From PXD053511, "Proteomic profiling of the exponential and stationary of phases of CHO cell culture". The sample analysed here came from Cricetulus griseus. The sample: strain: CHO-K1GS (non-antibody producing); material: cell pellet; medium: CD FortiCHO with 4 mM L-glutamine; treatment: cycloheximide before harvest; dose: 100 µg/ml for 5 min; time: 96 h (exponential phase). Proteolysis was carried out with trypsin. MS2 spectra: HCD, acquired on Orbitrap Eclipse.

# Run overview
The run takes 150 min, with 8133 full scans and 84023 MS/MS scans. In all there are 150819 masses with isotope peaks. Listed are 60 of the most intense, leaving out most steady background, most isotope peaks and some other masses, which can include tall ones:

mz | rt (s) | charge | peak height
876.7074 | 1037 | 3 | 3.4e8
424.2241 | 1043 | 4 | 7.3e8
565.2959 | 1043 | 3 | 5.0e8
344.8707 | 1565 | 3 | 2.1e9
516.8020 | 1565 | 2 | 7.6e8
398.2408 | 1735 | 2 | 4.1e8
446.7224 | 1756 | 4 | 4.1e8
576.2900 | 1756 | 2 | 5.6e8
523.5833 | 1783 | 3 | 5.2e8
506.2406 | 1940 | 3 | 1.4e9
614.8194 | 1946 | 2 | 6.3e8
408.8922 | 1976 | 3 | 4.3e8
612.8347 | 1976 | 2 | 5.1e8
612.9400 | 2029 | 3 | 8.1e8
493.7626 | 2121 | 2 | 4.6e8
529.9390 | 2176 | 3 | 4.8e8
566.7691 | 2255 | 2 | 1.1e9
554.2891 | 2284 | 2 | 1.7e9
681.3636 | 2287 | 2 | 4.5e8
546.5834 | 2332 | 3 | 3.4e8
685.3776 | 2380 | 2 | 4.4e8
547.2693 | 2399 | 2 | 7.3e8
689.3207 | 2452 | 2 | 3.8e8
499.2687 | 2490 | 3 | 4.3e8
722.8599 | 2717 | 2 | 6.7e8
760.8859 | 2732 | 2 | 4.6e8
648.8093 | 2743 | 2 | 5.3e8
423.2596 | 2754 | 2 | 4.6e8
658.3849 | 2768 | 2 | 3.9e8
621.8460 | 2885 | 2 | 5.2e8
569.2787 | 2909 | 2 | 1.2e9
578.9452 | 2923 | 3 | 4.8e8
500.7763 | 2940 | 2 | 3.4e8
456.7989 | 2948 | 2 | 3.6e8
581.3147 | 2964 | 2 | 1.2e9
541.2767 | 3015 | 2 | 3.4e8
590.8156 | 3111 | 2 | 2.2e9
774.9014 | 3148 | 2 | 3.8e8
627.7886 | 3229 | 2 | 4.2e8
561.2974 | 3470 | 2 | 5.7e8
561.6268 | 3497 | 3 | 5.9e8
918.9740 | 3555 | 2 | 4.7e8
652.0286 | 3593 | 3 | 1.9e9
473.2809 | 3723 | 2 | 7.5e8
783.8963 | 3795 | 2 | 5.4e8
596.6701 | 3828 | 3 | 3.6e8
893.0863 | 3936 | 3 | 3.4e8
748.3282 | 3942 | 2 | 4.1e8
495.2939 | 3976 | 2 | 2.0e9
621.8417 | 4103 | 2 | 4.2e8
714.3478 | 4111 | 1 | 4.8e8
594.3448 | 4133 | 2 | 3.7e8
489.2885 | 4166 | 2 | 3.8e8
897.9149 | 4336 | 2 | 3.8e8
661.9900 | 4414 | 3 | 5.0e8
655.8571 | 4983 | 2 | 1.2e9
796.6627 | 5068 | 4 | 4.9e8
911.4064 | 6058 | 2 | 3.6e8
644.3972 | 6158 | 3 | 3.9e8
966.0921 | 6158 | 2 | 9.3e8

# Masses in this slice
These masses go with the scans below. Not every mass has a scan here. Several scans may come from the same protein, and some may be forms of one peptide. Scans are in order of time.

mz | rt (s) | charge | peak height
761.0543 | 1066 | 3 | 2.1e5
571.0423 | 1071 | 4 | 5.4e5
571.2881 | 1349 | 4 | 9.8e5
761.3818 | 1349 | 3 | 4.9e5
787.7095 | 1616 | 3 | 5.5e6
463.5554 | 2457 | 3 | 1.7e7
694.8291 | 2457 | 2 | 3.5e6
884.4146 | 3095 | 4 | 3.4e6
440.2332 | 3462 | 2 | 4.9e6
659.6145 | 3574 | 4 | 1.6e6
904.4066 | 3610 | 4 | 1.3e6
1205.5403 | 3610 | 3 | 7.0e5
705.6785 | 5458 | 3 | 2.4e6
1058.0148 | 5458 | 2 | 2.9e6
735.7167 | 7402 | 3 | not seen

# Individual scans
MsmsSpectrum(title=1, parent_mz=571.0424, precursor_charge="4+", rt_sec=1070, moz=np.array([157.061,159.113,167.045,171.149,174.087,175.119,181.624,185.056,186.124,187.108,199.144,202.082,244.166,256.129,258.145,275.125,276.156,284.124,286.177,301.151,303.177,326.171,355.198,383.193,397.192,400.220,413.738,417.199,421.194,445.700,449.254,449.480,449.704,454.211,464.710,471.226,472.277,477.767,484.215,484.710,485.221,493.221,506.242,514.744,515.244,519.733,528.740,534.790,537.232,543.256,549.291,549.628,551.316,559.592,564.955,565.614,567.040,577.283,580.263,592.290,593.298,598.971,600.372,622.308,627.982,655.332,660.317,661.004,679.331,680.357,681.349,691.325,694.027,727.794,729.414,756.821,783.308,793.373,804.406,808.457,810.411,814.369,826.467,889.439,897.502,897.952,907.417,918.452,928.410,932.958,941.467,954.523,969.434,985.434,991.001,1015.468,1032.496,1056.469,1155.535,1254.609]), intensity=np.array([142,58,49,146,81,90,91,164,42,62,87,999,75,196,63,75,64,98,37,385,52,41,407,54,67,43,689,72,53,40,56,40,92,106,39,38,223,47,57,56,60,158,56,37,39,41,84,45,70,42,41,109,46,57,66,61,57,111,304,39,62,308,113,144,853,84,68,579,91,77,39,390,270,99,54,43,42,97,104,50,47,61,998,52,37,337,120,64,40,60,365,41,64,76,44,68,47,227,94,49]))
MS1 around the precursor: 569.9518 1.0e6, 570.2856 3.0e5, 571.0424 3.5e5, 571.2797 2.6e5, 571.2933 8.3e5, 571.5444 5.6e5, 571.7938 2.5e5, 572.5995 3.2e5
Peak identities:
276.156 → y_2+ +EK
472.277 → y_4+ +PV
600.372 → y_5+ +K
729.414 → y_6+ +E
826.467 → y_7+ +P
413.738 → y_7++
897.502 → y_8+ +A
449.254 → y_8++
954.523 → y_9+ +G
477.767 → y_9++
534.790 → y_10++ +N
897.952 → y_16++
598.971 → y_16+++
941.467 → y_17++ +S
627.982 → y_17+++
991.001 → y_18++ +V
661.004 → y_18+++
694.027 → y_19+++ +V
202.082 → b_2+ +SN
301.151 → b_3+ +V
400.220 → b_4+ +V
258.145 → y_2-H2O+
808.457 → y_7-H2O+
889.439 → y_16-NH3++
932.958 → y_17-NH3++
185.056 → b_2-NH3+
284.124 → b_3-NH3+
383.193 → b_4-NH3+
174.087 → a_2+
159.113 → int. VS-CO
171.149 → int. VV-CO
187.108 → int. VS
199.144 → int. VV
286.177 → int. VVS
326.171 → int. PVE
355.198 → int. PEK
551.316 → int. PEKPV
680.357 → int. PEKPVE
Sequences that fit:
#1 SNVVSPTRNEENGAPEKPVEK | high, 99%
From: La-related protein 4 isoform X2 (Larp4, A0A9J7JC52)
Further peaks fit a co-eluting peptide: HHAAYVNNLNATEEK (3+), giving b_2+ 275.125, b_4+ 417.199, y_4+ 506.242, y_5+ 577.283, b_5+ 580.263, b_6+ 679.331, y_6+ 691.325, b_7+ 793.373, y_7+ 804.406, b_8+ 907.417, y_8+ 918.452, y_9+ 1032.496

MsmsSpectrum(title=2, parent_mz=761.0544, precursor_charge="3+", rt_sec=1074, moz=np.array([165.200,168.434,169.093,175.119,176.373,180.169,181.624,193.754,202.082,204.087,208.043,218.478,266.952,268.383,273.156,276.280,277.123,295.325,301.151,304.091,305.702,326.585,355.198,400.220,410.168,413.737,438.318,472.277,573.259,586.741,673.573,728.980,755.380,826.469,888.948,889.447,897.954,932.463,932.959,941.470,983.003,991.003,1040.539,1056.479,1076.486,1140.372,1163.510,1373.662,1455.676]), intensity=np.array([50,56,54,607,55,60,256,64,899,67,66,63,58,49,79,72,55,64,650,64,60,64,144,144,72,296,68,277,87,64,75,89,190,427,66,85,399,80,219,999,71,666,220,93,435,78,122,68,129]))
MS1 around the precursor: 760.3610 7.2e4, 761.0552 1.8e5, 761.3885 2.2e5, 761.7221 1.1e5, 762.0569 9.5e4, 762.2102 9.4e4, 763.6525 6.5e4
The same neutral mass as scan 1, in a different charge state and at about the same time. Recurring here: that scan's b_3+, b_4+, y_4+, y_7+, y_7++, y_16++, y_17++ and y_18++.
Peak identities:
472.277 → y_4+
826.469 → y_7+ +PEK
413.737 → y_7++
897.954 → y_16++
941.470 → y_17++ +S
991.003 → y_18++ +V
1040.539 → y_19++ +V
202.082 → b_2+ +SN
301.151 → b_3+ +V
400.220 → b_4+ +V
1455.676 → b_14+
888.948 → y_16-H2O++
889.447 → y_16-NH3++
932.463 → y_17-H2O++
932.959 → y_17-NH3++
273.156 → a_3+
755.380 → parent-NH3+++
355.198 → int. PEK
Sequences that fit:
#1 SNVVSPTRNEENGAPEKPVEK | fairly high, 90%
From: La-related protein 4 isoform X2 (Larp4, A0A9J7JC52)

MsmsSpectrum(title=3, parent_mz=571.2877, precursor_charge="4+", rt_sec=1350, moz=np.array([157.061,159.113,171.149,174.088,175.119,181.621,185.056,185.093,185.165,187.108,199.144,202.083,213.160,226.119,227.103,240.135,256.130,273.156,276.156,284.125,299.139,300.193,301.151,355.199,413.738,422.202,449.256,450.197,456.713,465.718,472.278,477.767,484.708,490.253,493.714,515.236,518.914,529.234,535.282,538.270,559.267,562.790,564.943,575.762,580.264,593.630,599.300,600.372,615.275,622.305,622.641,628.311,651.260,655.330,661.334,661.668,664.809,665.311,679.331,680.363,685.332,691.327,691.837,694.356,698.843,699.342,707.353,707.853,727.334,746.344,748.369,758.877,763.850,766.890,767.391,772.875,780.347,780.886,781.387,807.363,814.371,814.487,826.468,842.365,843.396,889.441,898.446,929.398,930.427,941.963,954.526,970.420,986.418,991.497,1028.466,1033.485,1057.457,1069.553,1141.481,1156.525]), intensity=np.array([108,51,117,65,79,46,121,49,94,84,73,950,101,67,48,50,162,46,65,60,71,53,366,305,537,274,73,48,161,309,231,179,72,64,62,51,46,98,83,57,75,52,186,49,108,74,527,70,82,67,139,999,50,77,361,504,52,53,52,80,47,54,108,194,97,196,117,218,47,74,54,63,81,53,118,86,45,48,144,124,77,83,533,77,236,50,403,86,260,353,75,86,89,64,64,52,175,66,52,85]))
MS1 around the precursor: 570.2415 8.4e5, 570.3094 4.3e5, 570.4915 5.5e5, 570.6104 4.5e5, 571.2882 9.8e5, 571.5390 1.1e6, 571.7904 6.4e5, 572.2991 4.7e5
Against scan 2, this peptide measures about 0.98 Da heavier. Shared peaks include scan 2's b_2+, b_3+, y_4+, y_7+ and y_7++. Shifted by that mass, divided by the ion's charge: scan 2's y_16++ to 898.446, y_17++ to 941.963, y_18++ to 991.497.
Peak identities:
276.156 → y_2+ +EK
472.278 → y_4+ +PV
600.372 → y_5+ +K
826.468 → y_7+ +PE
413.738 → y_7++
449.256 → y_8++ +A
954.526 → y_9+ +G
477.767 → y_9++
1069.553 → y_10+ +N[+0.9840]
535.282 → y_10++
898.446 → y_16++
599.300 → y_16+++
941.963 → y_17++ +S
628.311 → y_17+++
991.497 → y_18++ +V
661.334 → y_18+++
694.356 → y_19+++ +V
202.083 → b_2+ +SN
301.151 → b_3+ +V
664.809 → b_12++
889.441 → y_16-H2O++
185.056 → b_2-NH3+
284.125 → b_3-NH3+
174.088 → a_2+
273.156 → a_3+
159.113 → int. VS-CO
171.149 → int. VV-CO
185.093 → int. SP
187.108 → int. VS
199.144 → int. VV
226.119 → int. GAP
227.103 → int. PE
355.199 → int. PEK
529.234 → int. RNEE
680.363 → int. PEKPVE
727.334 → int. PTRNEE
661.668 → y_18+++ isotope
665.311 → b_12++ isotope
Sequences that fit:
#1 SNVVSPTRNEEN[+0.9840]GAPEKPVEK | high, 98%
From: La-related protein 4 isoform X2 (Larp4, A0A9J7JC52)

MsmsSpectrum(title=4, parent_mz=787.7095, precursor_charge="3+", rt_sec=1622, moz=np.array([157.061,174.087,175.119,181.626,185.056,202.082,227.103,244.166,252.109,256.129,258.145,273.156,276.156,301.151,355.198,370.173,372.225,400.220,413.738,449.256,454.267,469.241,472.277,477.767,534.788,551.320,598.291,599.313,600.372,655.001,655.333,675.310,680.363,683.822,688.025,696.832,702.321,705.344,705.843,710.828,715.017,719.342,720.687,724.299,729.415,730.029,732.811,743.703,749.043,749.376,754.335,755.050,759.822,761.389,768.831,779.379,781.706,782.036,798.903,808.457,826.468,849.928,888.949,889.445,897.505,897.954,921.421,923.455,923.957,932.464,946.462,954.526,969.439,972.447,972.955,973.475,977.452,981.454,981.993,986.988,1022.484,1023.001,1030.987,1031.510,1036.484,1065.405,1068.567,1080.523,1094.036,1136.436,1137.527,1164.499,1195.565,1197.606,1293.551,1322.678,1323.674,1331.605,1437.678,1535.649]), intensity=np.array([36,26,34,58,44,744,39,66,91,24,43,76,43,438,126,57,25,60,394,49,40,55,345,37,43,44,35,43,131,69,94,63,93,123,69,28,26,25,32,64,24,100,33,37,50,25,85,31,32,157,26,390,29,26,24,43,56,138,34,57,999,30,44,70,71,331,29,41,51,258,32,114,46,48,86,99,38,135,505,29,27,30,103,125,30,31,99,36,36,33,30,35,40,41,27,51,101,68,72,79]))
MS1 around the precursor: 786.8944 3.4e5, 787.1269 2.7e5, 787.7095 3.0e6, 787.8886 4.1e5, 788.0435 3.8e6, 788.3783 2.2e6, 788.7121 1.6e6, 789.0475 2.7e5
Compared with scan 2, the neutral mass is about 79.97 Da heavier. Shared peaks include scan 2's b_2+, b_3+, b_4+, y_4+, y_7+, y_7++ and y_16++. Moved by the same mass, divided by the ion's charge: that scan's b_14+ to 1535.649, y_17++ to 981.454, y_18++ to 1030.987, y_19++ to 1080.523.
Peak identities:
276.156 → y_2+ +EK
472.277 → y_4+ +PV
600.372 → y_5+ +K
729.415 → y_6+ +E
826.468 → y_7+ +P
413.738 → y_7++
897.505 → y_8+ +A
449.256 → y_8++
954.526 → y_9+ +G
477.767 → y_9++
1068.567 → y_10+ +N
534.788 → y_10++
1197.606 → y_11+ +E
599.313 → y_11++
798.903 → y_14++ +RNE
897.954 → y_16++ +PT
981.454 → y_17++ +S[+79.9663]
1030.987 → y_18++ +V
1080.523 → y_19++ +V
720.687 → y_19+++
202.082 → b_2+ +SN
301.151 → b_3+ +V
400.220 → b_4+ +V
921.421 → b_8+
1164.499 → b_10+ +NE
1293.551 → b_11+ +E
732.811 → b_13++ +NG
1535.649 → b_14+ +A
258.145 → y_2-H2O+
454.267 → y_4-H2O+
808.457 → y_7-H2O+
888.949 → y_16-H2O++
889.445 → y_16-NH3++
932.464 → y_17-H3PO4++
972.447 → y_17-H2O++
981.993 → y_18-H3PO4++
185.056 → b_2-NH3+
469.241 → b_5-H3PO4+
1195.565 → b_11-H3PO4+
598.291 → b_11-H3PO4++
683.822 → b_13-H3PO4++
724.299 → b_13-NH3++
1437.678 → b_14-H3PO4+
719.342 → b_14-H3PO4++
759.822 → b_14-NH3++
174.087 → a_2+
273.156 → a_3+
372.225 → a_4+
755.050 → parent-H3PO4+++
781.706 → parent-H2O+++
782.036 → parent-NH3+++
227.103 → int. PE
355.198 → int. PEK
551.320 → int. PEKPV
680.363 → int. PEKPVE
972.955 → y_17-H2O++ isotope
Sequences that fit:
#1 SNVVS[+79.9663]PTRNEENGAPEKPVEK | high, 99%
From: La-related protein 4 isoform X2 (Larp4, A0A9J7JC52)

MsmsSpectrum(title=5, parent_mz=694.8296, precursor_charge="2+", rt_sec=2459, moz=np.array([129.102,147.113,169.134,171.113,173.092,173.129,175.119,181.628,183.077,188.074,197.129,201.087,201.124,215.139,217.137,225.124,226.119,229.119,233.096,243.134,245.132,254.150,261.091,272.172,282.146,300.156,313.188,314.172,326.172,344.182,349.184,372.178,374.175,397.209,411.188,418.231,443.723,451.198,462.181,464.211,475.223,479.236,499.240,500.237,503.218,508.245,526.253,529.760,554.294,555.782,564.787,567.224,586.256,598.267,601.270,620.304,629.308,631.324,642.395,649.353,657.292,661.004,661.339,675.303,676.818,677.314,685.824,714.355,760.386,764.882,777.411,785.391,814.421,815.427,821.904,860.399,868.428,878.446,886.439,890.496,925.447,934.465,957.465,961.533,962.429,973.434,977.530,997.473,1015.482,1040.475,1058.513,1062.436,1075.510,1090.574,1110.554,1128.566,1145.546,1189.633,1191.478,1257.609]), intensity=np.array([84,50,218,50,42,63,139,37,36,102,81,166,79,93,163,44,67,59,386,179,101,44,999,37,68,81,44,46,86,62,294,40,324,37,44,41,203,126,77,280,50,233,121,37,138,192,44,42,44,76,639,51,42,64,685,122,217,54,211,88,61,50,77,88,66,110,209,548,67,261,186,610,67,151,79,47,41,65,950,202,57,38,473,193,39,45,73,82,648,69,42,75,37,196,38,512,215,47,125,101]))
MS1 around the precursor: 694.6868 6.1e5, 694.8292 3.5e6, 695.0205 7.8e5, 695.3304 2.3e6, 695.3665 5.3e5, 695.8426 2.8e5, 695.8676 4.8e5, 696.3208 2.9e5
Peak identities:
175.119 → y_1+ +R
349.184 → y_3+ +SS
464.211 → y_4+ +D
601.270 → y_5+ +H
714.355 → y_6+ +L
785.391 → y_7+ +A
886.439 → y_8+ +T
443.723 → y_8++
1015.482 → y_9+ +E
508.245 → y_9++
1128.566 → y_10+ +L
564.787 → y_10++
1257.609 → y_11+ +E
629.308 → y_11++
261.091 → b_2+ +ME
374.175 → b_3+ +L
503.218 → b_4+ +E
675.303 → b_6+ +TA
925.447 → b_8+ +LH
1040.475 → b_9+ +D
868.428 → y_8-H2O+
997.473 → y_9-H2O+
499.240 → y_9-H2O++
1110.554 → y_10-H2O+
555.782 → y_10-H2O++
620.304 → y_11-H2O++
586.256 → b_5-H2O+
657.292 → b_6-H2O+
233.096 → a_2+
475.223 → a_4+
685.824 → parent-H2O++
173.092 → int. TA
215.139 → int. EL-CO
225.124 → int. EL-H2O
243.134 → int. EL
326.172 → int. LET-H2O
344.182 → int. LET
372.178 → int. ELE
Sequences that fit:
#1 MELETALHDSSR | high, 99%
From: Glypican-1 (I79_005296, G3H4T5)
Further peaks fit a co-eluting peptide: EAVEAIQNSTSIK (2+), giving y_1+ 147.113, b_2+ 201.087, b_3+ 300.156, b_5+ 500.237, y_6+ 649.353, y_7+ 777.411, y_8+ 890.496, y_9+ 961.533, y_10+ 1090.574

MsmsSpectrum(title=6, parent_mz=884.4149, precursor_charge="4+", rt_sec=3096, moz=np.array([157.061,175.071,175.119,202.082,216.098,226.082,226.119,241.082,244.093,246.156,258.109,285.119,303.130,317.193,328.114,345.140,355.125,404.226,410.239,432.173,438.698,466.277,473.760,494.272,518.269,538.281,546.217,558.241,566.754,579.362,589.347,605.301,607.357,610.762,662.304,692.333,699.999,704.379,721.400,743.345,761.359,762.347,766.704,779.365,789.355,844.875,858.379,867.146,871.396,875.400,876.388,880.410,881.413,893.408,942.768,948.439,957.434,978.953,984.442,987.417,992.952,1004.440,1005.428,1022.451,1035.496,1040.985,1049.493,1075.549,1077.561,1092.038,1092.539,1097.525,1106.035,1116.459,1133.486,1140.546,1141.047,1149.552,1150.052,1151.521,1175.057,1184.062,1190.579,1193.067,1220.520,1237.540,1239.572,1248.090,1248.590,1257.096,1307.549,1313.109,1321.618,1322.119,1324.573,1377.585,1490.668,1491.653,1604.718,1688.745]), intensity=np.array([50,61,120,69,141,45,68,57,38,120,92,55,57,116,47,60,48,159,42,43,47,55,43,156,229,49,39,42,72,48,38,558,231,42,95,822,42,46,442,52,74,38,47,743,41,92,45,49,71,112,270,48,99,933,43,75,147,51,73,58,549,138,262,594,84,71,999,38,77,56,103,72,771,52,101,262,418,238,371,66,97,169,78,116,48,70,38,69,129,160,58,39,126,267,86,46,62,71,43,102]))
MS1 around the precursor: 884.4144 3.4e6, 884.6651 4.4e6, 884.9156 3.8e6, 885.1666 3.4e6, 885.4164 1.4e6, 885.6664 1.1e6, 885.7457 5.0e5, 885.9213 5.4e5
Peak identities:
175.119 → y_1+ +R
246.156 → y_2+ +A
317.193 → y_3+ +A
404.226 → y_4+ +S
518.269 → y_5+ +N
605.301 → y_6+ +S
692.333 → y_7+ +S
779.365 → y_8+ +S
893.408 → y_9+ +N
1022.451 → y_10+ +E
1237.540 → y_12+ +SQ
1324.573 → y_13+ +S
494.272 → b_5+
607.357 → b_6+ +L
721.400 → b_7+ +N
473.760 → b_9++ +PQ
1075.549 → b_10+ +E
538.281 → b_10++
1190.579 → b_11+ +D
1688.745 → b_15+
844.875 → b_15++
957.434 → b_17++ +PQ
992.952 → b_18++ +A
662.304 → b_18+++
1049.493 → b_19++ +L
699.999 → b_19+++
1106.035 → b_20++ +L
1149.552 → b_21++ +S
766.704 → b_21+++
1193.067 → b_22++ +S
1257.096 → b_23++ +Q
1321.618 → b_24++ +E
881.413 → b_24+++
948.439 → b_26+++ +NS
761.359 → y_8-H2O+
875.400 → y_9-H2O+
876.388 → y_9-NH3+
438.698 → y_9-NH3++
1004.440 → y_10-H2O+
1005.428 → y_10-NH3+
1133.486 → y_11-NH3+
566.754 → y_11-H2O++
1220.520 → y_12-NH3+
610.762 → y_12-NH3++
1307.549 → y_13-NH3+
226.119 → b_3-H2O+
589.347 → b_6-H2O+
704.379 → b_7-NH3+
984.442 → b_18-NH3++
1040.985 → b_19-NH3++
1097.525 → b_20-NH3++
1140.546 → b_21-H2O++
1141.047 → b_21-NH3++
1184.062 → b_22-H2O++
1248.090 → b_23-H2O++
1248.590 → b_23-NH3++
1313.109 → b_24-NH3++
466.277 → a_5+
579.362 → a_6+
157.061 → int. SS-H2O
175.071 → int. SS
202.082 → int. NS
216.098 → int. SQ
226.082 → int. EN-H2O
244.093 → int. EN
258.109 → int. QE
285.119 → int. SSQ-H2O
303.130 → int. SSQ
345.140 → int. SQE
410.239 → int. PQAL
432.173 → int. SSQE
1150.052 → b_21++ isotope
1322.119 → b_24++ isotope
Sequences that fit:
#1 GVSIHLNPQEDSC[+57.0215]NHPQALLSSQENSSSNSAAR | high, 99%
From: Complement C3b/C4b receptor 1 like (Cr1l, A0A8C2LIX4)

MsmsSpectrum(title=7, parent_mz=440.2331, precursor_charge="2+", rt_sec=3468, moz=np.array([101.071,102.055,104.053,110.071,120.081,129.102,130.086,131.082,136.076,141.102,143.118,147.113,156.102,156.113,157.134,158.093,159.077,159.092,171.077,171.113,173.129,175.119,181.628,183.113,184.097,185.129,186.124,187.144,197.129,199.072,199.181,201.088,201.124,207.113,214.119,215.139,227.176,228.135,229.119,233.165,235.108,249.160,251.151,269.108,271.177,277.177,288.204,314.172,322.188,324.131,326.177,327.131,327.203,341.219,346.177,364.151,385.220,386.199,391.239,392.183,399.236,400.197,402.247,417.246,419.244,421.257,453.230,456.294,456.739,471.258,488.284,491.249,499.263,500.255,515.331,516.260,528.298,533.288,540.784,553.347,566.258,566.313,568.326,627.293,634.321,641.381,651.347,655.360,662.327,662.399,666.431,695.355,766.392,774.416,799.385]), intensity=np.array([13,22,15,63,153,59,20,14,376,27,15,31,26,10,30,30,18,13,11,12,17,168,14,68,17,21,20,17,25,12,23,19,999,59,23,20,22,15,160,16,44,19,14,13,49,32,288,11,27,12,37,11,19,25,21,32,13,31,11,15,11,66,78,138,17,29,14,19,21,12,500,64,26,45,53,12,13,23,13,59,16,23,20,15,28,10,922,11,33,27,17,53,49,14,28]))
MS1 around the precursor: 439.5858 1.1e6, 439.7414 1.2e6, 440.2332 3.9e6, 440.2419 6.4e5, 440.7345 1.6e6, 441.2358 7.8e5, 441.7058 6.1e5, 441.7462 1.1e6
Peak identities:
175.119 → y_1+ +R
288.204 → y_2+ +L
417.246 → y_3+ +E
488.284 → y_4+ +A
651.347 → y_5+ +Y
326.177 → y_5++
229.119 → b_2+ +DL
392.183 → b_3+ +Y
158.093 → y_1-NH3+
271.177 → y_2-NH3+
399.236 → y_3-H2O+
471.258 → y_4-NH3+
634.321 → y_5-NH3+
201.124 → a_2+
201.088 → int. AE
207.113 → int. YA-CO
235.108 → int. YA
314.172 → int. AEL
364.151 → int. YAE
102.055 → imm E
136.076 → imm Y
Sequences that fit:
#1 DLYAELR | high, 99%
From: Glypican-1 (I79_005296, G3H4T5)

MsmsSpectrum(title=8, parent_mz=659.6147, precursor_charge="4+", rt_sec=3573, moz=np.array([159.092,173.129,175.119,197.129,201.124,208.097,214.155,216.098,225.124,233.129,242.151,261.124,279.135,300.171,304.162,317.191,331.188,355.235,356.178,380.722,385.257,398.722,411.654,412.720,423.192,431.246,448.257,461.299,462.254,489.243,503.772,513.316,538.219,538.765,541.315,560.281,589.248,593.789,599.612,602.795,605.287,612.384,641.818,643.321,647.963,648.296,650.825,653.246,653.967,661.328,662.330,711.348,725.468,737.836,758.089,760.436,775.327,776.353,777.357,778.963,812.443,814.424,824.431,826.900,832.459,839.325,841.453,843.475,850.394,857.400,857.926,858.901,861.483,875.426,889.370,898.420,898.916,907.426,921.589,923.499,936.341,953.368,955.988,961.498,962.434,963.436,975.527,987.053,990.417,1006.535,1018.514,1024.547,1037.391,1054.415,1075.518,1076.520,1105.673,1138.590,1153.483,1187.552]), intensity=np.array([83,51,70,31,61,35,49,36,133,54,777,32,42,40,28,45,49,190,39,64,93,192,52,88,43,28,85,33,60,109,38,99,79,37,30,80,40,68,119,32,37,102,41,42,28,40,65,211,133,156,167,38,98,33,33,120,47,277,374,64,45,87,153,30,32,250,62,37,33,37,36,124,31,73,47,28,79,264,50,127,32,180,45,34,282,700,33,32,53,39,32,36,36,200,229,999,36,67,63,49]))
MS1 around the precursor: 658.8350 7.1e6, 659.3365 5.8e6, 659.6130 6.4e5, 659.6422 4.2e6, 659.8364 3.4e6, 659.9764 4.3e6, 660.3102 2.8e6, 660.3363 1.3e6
Peak identities:
175.119 → y_1+ +R
385.257 → y_3+ +PL
513.316 → y_4+ +Q
612.384 → y_5+ +V
725.468 → y_6+ +L
921.589 → y_8+ +PV
461.299 → y_8++
1105.673 → y_10+ +PS
778.963 → y_14++
987.053 → y_17++ +C[+57.0215]QK
758.089 → y_20+++ +AEV
812.443 → y_21+++ +Y
841.453 → y_22+++ +S
201.124 → b_2+ +LS
857.926 → b_15++
955.988 → b_17++ +PV
173.129 → a_2+
Sequences that fit:
#1 LSYAEVC[+57.0215]QKPPKEPSPVLVQPLR | fairly high, 90%
From: La-related protein 4 isoform X2 (Larp4, A0A9J7JC52)
Further peaks fit a co-eluting peptide: LQIWDTAGQER (2+), giving b_2+ 242.151, y_2+ 304.162, b_3+ 355.235, y_4+ 489.243, b_4+ 541.315, y_5+ 560.281, y_6+ 661.328, y_7+ 776.353, y_8+ 962.434, y_9+ 1075.518

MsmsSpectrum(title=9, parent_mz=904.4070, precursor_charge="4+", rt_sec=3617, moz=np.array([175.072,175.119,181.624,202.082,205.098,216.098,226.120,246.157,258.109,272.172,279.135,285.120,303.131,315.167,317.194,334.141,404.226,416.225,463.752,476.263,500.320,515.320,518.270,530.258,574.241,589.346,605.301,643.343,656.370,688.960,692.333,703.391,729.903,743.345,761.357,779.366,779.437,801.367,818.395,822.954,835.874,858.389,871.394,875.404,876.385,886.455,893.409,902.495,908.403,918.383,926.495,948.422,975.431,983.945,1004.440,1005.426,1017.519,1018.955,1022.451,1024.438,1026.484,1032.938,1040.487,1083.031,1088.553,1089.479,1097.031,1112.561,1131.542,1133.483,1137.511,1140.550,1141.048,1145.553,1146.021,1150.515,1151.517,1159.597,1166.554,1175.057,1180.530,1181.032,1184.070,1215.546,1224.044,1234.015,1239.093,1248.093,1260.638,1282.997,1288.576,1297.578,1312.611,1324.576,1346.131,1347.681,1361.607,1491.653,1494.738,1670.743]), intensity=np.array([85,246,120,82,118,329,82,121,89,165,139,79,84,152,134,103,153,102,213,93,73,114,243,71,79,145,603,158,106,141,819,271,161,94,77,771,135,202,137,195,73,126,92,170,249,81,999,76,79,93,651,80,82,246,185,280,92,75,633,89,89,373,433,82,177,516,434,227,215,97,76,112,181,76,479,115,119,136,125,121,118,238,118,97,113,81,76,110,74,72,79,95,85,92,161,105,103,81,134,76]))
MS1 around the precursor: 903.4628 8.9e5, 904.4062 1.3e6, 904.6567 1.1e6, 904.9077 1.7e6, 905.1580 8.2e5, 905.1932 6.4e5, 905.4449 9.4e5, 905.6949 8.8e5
Relative to scan 6, the neutral mass is about 79.97 Da heavier. Recurring here: scan 6's y_4+, y_5+, y_6+, y_7+, y_8+, y_9+, y_10+ and y_13+. Moved by the same mass, divided by the ion's charge: that scan's b_5+ to 574.241, b_7+ to 801.367, b_18++ to 1032.938, b_18+++ to 688.960, b_19++ to 1089.479.
Peak identities:
175.119 → y_1+ +R
246.157 → y_2+ +A
317.194 → y_3+ +A
404.226 → y_4+ +S
518.270 → y_5+ +N
605.301 → y_6+ +S
692.333 → y_7+ +S
779.366 → y_8+ +S
893.409 → y_9+ +N
1022.451 → y_10+ +E
1150.515 → y_11+ +Q
1324.576 → y_13+ +SS
574.241 → b_5+
801.367 → b_7+ +LN
1026.484 → b_9+ +PQ
1032.938 → b_18++
688.960 → b_18+++
1089.479 → b_19++ +L
1146.021 → b_20++ +L
1361.607 → b_24++
761.357 → y_8-H2O+
875.404 → y_9-H2O+
876.385 → y_9-NH3+
1004.440 → y_10-H2O+
1005.426 → y_10-NH3+
1133.483 → y_11-NH3+
226.120 → b_3-H3PO4+
476.263 → b_5-H3PO4+
589.346 → b_6-H3PO4+
703.391 → b_7-H3PO4+
1137.511 → b_10-H2O+
1670.743 → b_15-H3PO4+
835.874 → b_15-H3PO4++
948.422 → b_17-H3PO4++
983.945 → b_18-H3PO4++
1040.487 → b_19-H3PO4++
1097.031 → b_20-H3PO4++
1140.550 → b_21-H3PO4++
1180.530 → b_21-H2O++
1181.032 → b_21-NH3++
1184.070 → b_22-H3PO4++
1224.044 → b_22-H2O++
1248.093 → b_23-H3PO4++
1288.576 → b_23-NH3++
1312.611 → b_24-H3PO4++
175.072 → int. SS
202.082 → int. NS
216.098 → int. SQ
258.109 → int. QE
285.120 → int. SSQ-H2O
303.131 → int. SSQ
1141.048 → b_21-H3PO4++ isotope
1151.517 → y_11+ isotope
Sequences that fit:
#1 GVS[+79.9663]IHLNPQEDSC[+57.0215]NHPQALLSSQENSSSNSAAR | fairly high, 95%
From: Complement C3b/C4b receptor 1 like (Cr1l, A0A8C2LIX4)

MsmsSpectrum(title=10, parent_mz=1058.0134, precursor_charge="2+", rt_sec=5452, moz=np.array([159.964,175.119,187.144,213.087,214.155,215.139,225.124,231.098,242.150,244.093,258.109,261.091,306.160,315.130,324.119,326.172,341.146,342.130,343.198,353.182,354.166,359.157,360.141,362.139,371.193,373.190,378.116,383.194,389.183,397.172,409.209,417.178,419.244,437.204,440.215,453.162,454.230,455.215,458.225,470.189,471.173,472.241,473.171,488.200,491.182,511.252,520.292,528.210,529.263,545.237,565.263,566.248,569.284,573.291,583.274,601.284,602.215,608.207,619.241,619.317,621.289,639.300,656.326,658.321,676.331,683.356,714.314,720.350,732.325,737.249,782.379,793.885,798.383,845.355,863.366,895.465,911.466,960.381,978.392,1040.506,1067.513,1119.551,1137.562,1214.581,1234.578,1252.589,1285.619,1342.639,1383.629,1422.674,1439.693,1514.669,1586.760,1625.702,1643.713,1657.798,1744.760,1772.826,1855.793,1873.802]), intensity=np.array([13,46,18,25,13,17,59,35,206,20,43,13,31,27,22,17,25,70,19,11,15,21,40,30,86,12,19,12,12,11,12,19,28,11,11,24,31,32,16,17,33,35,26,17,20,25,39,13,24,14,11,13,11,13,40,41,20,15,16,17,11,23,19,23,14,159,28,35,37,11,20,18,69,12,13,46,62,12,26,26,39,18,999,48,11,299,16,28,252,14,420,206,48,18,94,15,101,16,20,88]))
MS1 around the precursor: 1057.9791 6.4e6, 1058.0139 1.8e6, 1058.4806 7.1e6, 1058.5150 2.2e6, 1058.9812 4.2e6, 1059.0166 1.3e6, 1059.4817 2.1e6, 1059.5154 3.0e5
Peak identities:
175.119 → y_1+ +R
619.317 → y_5+
782.379 → y_6+ +Y
895.465 → y_7+ +L
1067.513 → y_9+ +GD
1214.581 → y_10+ +F
1285.619 → y_11+ +A
1342.639 → y_12+ +G
1439.693 → y_13+ +P
720.350 → y_13++
1586.760 → y_14+ +F
793.885 → y_14++
1657.798 → y_15+ +A
1772.826 → y_16+ +D
215.139 → b_2+ +TL
343.198 → b_3+ +Q
458.225 → b_4+ +D
529.263 → b_5+ +A
676.331 → b_6+ +F
1422.674 → y_13-NH3+
326.172 → b_3-NH3+
440.215 → b_4-H2O+
511.252 → b_5-H2O+
658.321 → b_6-H2O+
187.144 → a_2+
315.130 → int. QDA
373.190 → int. AFPG
545.237 → int. PGAFGD
Sequences that fit:
#1 TLQDAFPGAFGDLYTQNTR | high, 99%
From: Glypican-1 (I79_005296, G3H4T5)

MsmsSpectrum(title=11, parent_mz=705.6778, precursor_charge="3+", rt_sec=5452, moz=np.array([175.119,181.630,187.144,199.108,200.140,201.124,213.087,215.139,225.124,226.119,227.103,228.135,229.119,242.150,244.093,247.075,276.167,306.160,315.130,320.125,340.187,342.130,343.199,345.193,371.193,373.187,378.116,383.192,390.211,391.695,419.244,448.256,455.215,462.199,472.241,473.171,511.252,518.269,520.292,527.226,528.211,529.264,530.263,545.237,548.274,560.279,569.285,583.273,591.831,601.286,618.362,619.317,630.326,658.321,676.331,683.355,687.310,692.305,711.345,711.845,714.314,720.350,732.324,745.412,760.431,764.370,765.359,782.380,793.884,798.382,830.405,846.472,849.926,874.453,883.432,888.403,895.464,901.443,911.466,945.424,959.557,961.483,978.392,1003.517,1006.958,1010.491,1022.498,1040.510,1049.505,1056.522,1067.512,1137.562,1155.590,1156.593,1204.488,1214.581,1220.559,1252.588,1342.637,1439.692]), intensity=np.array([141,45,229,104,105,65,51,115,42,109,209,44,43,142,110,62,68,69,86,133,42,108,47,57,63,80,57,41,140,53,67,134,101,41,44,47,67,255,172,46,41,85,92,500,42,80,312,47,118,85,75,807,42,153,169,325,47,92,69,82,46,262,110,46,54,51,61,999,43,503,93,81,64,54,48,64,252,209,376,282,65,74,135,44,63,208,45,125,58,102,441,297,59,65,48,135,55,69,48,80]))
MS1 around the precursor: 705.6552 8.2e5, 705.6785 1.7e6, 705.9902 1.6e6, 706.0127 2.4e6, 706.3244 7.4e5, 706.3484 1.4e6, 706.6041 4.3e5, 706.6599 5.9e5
Same neutral mass as scan 10, in a different charge state and at about the same time. Recurring here: scan 10's y_6+, y_7+, y_9+, y_10+, y_12+, y_13+, y_13++ and y_14++.
Peak identities:
175.119 → y_1+ +R
276.167 → y_2+ +T
390.211 → y_3+ +N
518.269 → y_4+ +Q
619.317 → y_5+ +T
782.380 → y_6+ +Y
391.695 → y_6++
895.464 → y_7+ +L
1010.491 → y_8+ +D
1067.512 → y_9+ +G
1214.581 → y_10+ +F
1342.637 → y_12+ +GA
1439.692 → y_13+ +P
720.350 → y_13++
793.884 → y_14++ +F
215.139 → b_2+ +TL
343.199 → b_3+ +Q
529.264 → b_5+ +DA
676.331 → b_6+ +F
830.405 → b_8+ +PG
901.443 → b_9+ +A
1220.559 → b_12+ +FGD
373.187 → y_3-NH3+
764.370 → y_6-H2O+
765.359 → y_6-NH3+
1049.505 → y_9-H2O+
711.345 → y_13-H2O++
511.252 → b_5-H2O+
658.321 → b_6-H2O+
883.432 → b_9-H2O+
187.144 → a_2+
201.124 → int. DL-CO
226.119 → int. PGA
229.119 → int. DL
242.150 → int. LQ
244.093 → int. QD
315.130 → int. QDA
320.125 → int. FGD
462.199 → int. QDAF
545.237 → int. PGAFGD
711.845 → y_13-H2O++ isotope
Sequences that fit:
#1 TLQDAFPGAFGDLYTQNTR | high, 99%
From: Glypican-1 (I79_005296, G3H4T5)

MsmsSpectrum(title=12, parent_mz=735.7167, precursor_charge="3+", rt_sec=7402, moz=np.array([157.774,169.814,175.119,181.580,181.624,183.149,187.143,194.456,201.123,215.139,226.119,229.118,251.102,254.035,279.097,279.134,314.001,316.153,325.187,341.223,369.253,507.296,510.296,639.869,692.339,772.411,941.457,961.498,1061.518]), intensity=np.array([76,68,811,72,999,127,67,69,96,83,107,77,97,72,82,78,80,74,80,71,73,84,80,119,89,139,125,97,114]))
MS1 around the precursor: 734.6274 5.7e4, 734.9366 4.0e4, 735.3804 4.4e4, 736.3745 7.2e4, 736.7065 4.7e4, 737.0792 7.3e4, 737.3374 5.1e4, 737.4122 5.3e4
Peak identities: no ion series assigned
Sequences that fit: unidentified

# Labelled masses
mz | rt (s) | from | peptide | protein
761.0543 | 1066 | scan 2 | SNVVSPTRNEENGAPEKPVEK | Larp4
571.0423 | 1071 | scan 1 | SNVVSPTRNEENGAPEKPVEK | Larp4
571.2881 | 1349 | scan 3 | SNVVSPTRNEEN[+0.9840]GAPEKPVEK | Larp4
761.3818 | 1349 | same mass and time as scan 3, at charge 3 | SNVVSPTRNEEN[+0.9840]GAPEKPVEK | Larp4
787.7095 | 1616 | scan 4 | SNVVS[+79.9663]PTRNEENGAPEKPVEK | Larp4
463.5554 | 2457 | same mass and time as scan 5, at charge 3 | MELETALHDSSR | Glypican-1 (G3H4T5)
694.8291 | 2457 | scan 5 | MELETALHDSSR | Glypican-1 (G3H4T5)
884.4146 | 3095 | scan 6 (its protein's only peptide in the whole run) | GVSIHLNPQEDSC[+57.0215]NHPQALLSSQENSSSNSAAR | Cr1l (rests on one peptide)
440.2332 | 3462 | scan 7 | DLYAELR | Glypican-1 (G3H4T5)
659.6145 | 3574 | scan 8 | LSYAEVC[+57.0215]QKPPKEPSPVLVQPLR | Larp4
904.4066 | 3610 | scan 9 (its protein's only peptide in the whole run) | GVS[+79.9663]IHLNPQEDSC[+57.0215]NHPQALLSSQENSSSNSAAR | Cr1l (rests on one peptide)
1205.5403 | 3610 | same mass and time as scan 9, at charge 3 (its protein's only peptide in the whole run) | GVS[+79.9663]IHLNPQEDSC[+57.0215]NHPQALLSSQENSSSNSAAR | Cr1l (rests on one peptide)
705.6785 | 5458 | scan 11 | TLQDAFPGAFGDLYTQNTR | Glypican-1 (G3H4T5)
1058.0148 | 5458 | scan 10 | TLQDAFPGAFGDLYTQNTR | Glypican-1 (G3H4T5)
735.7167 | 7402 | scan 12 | unknown | -

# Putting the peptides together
- Scans 1, 2, 3, 4 and 8: 2 peptides of La-related protein 4 isoform X2 (Larp4, A0A9J7JC52). These scans cover residues 615-637 and 641-661 of its 722 residues.
- Scans 5, 7, 10 and 11: 3 peptides of Glypican-1 (I79_005296, G3H4T5). These scans cover residues 306-317, 344-362 and 366-372 of its 781 residues.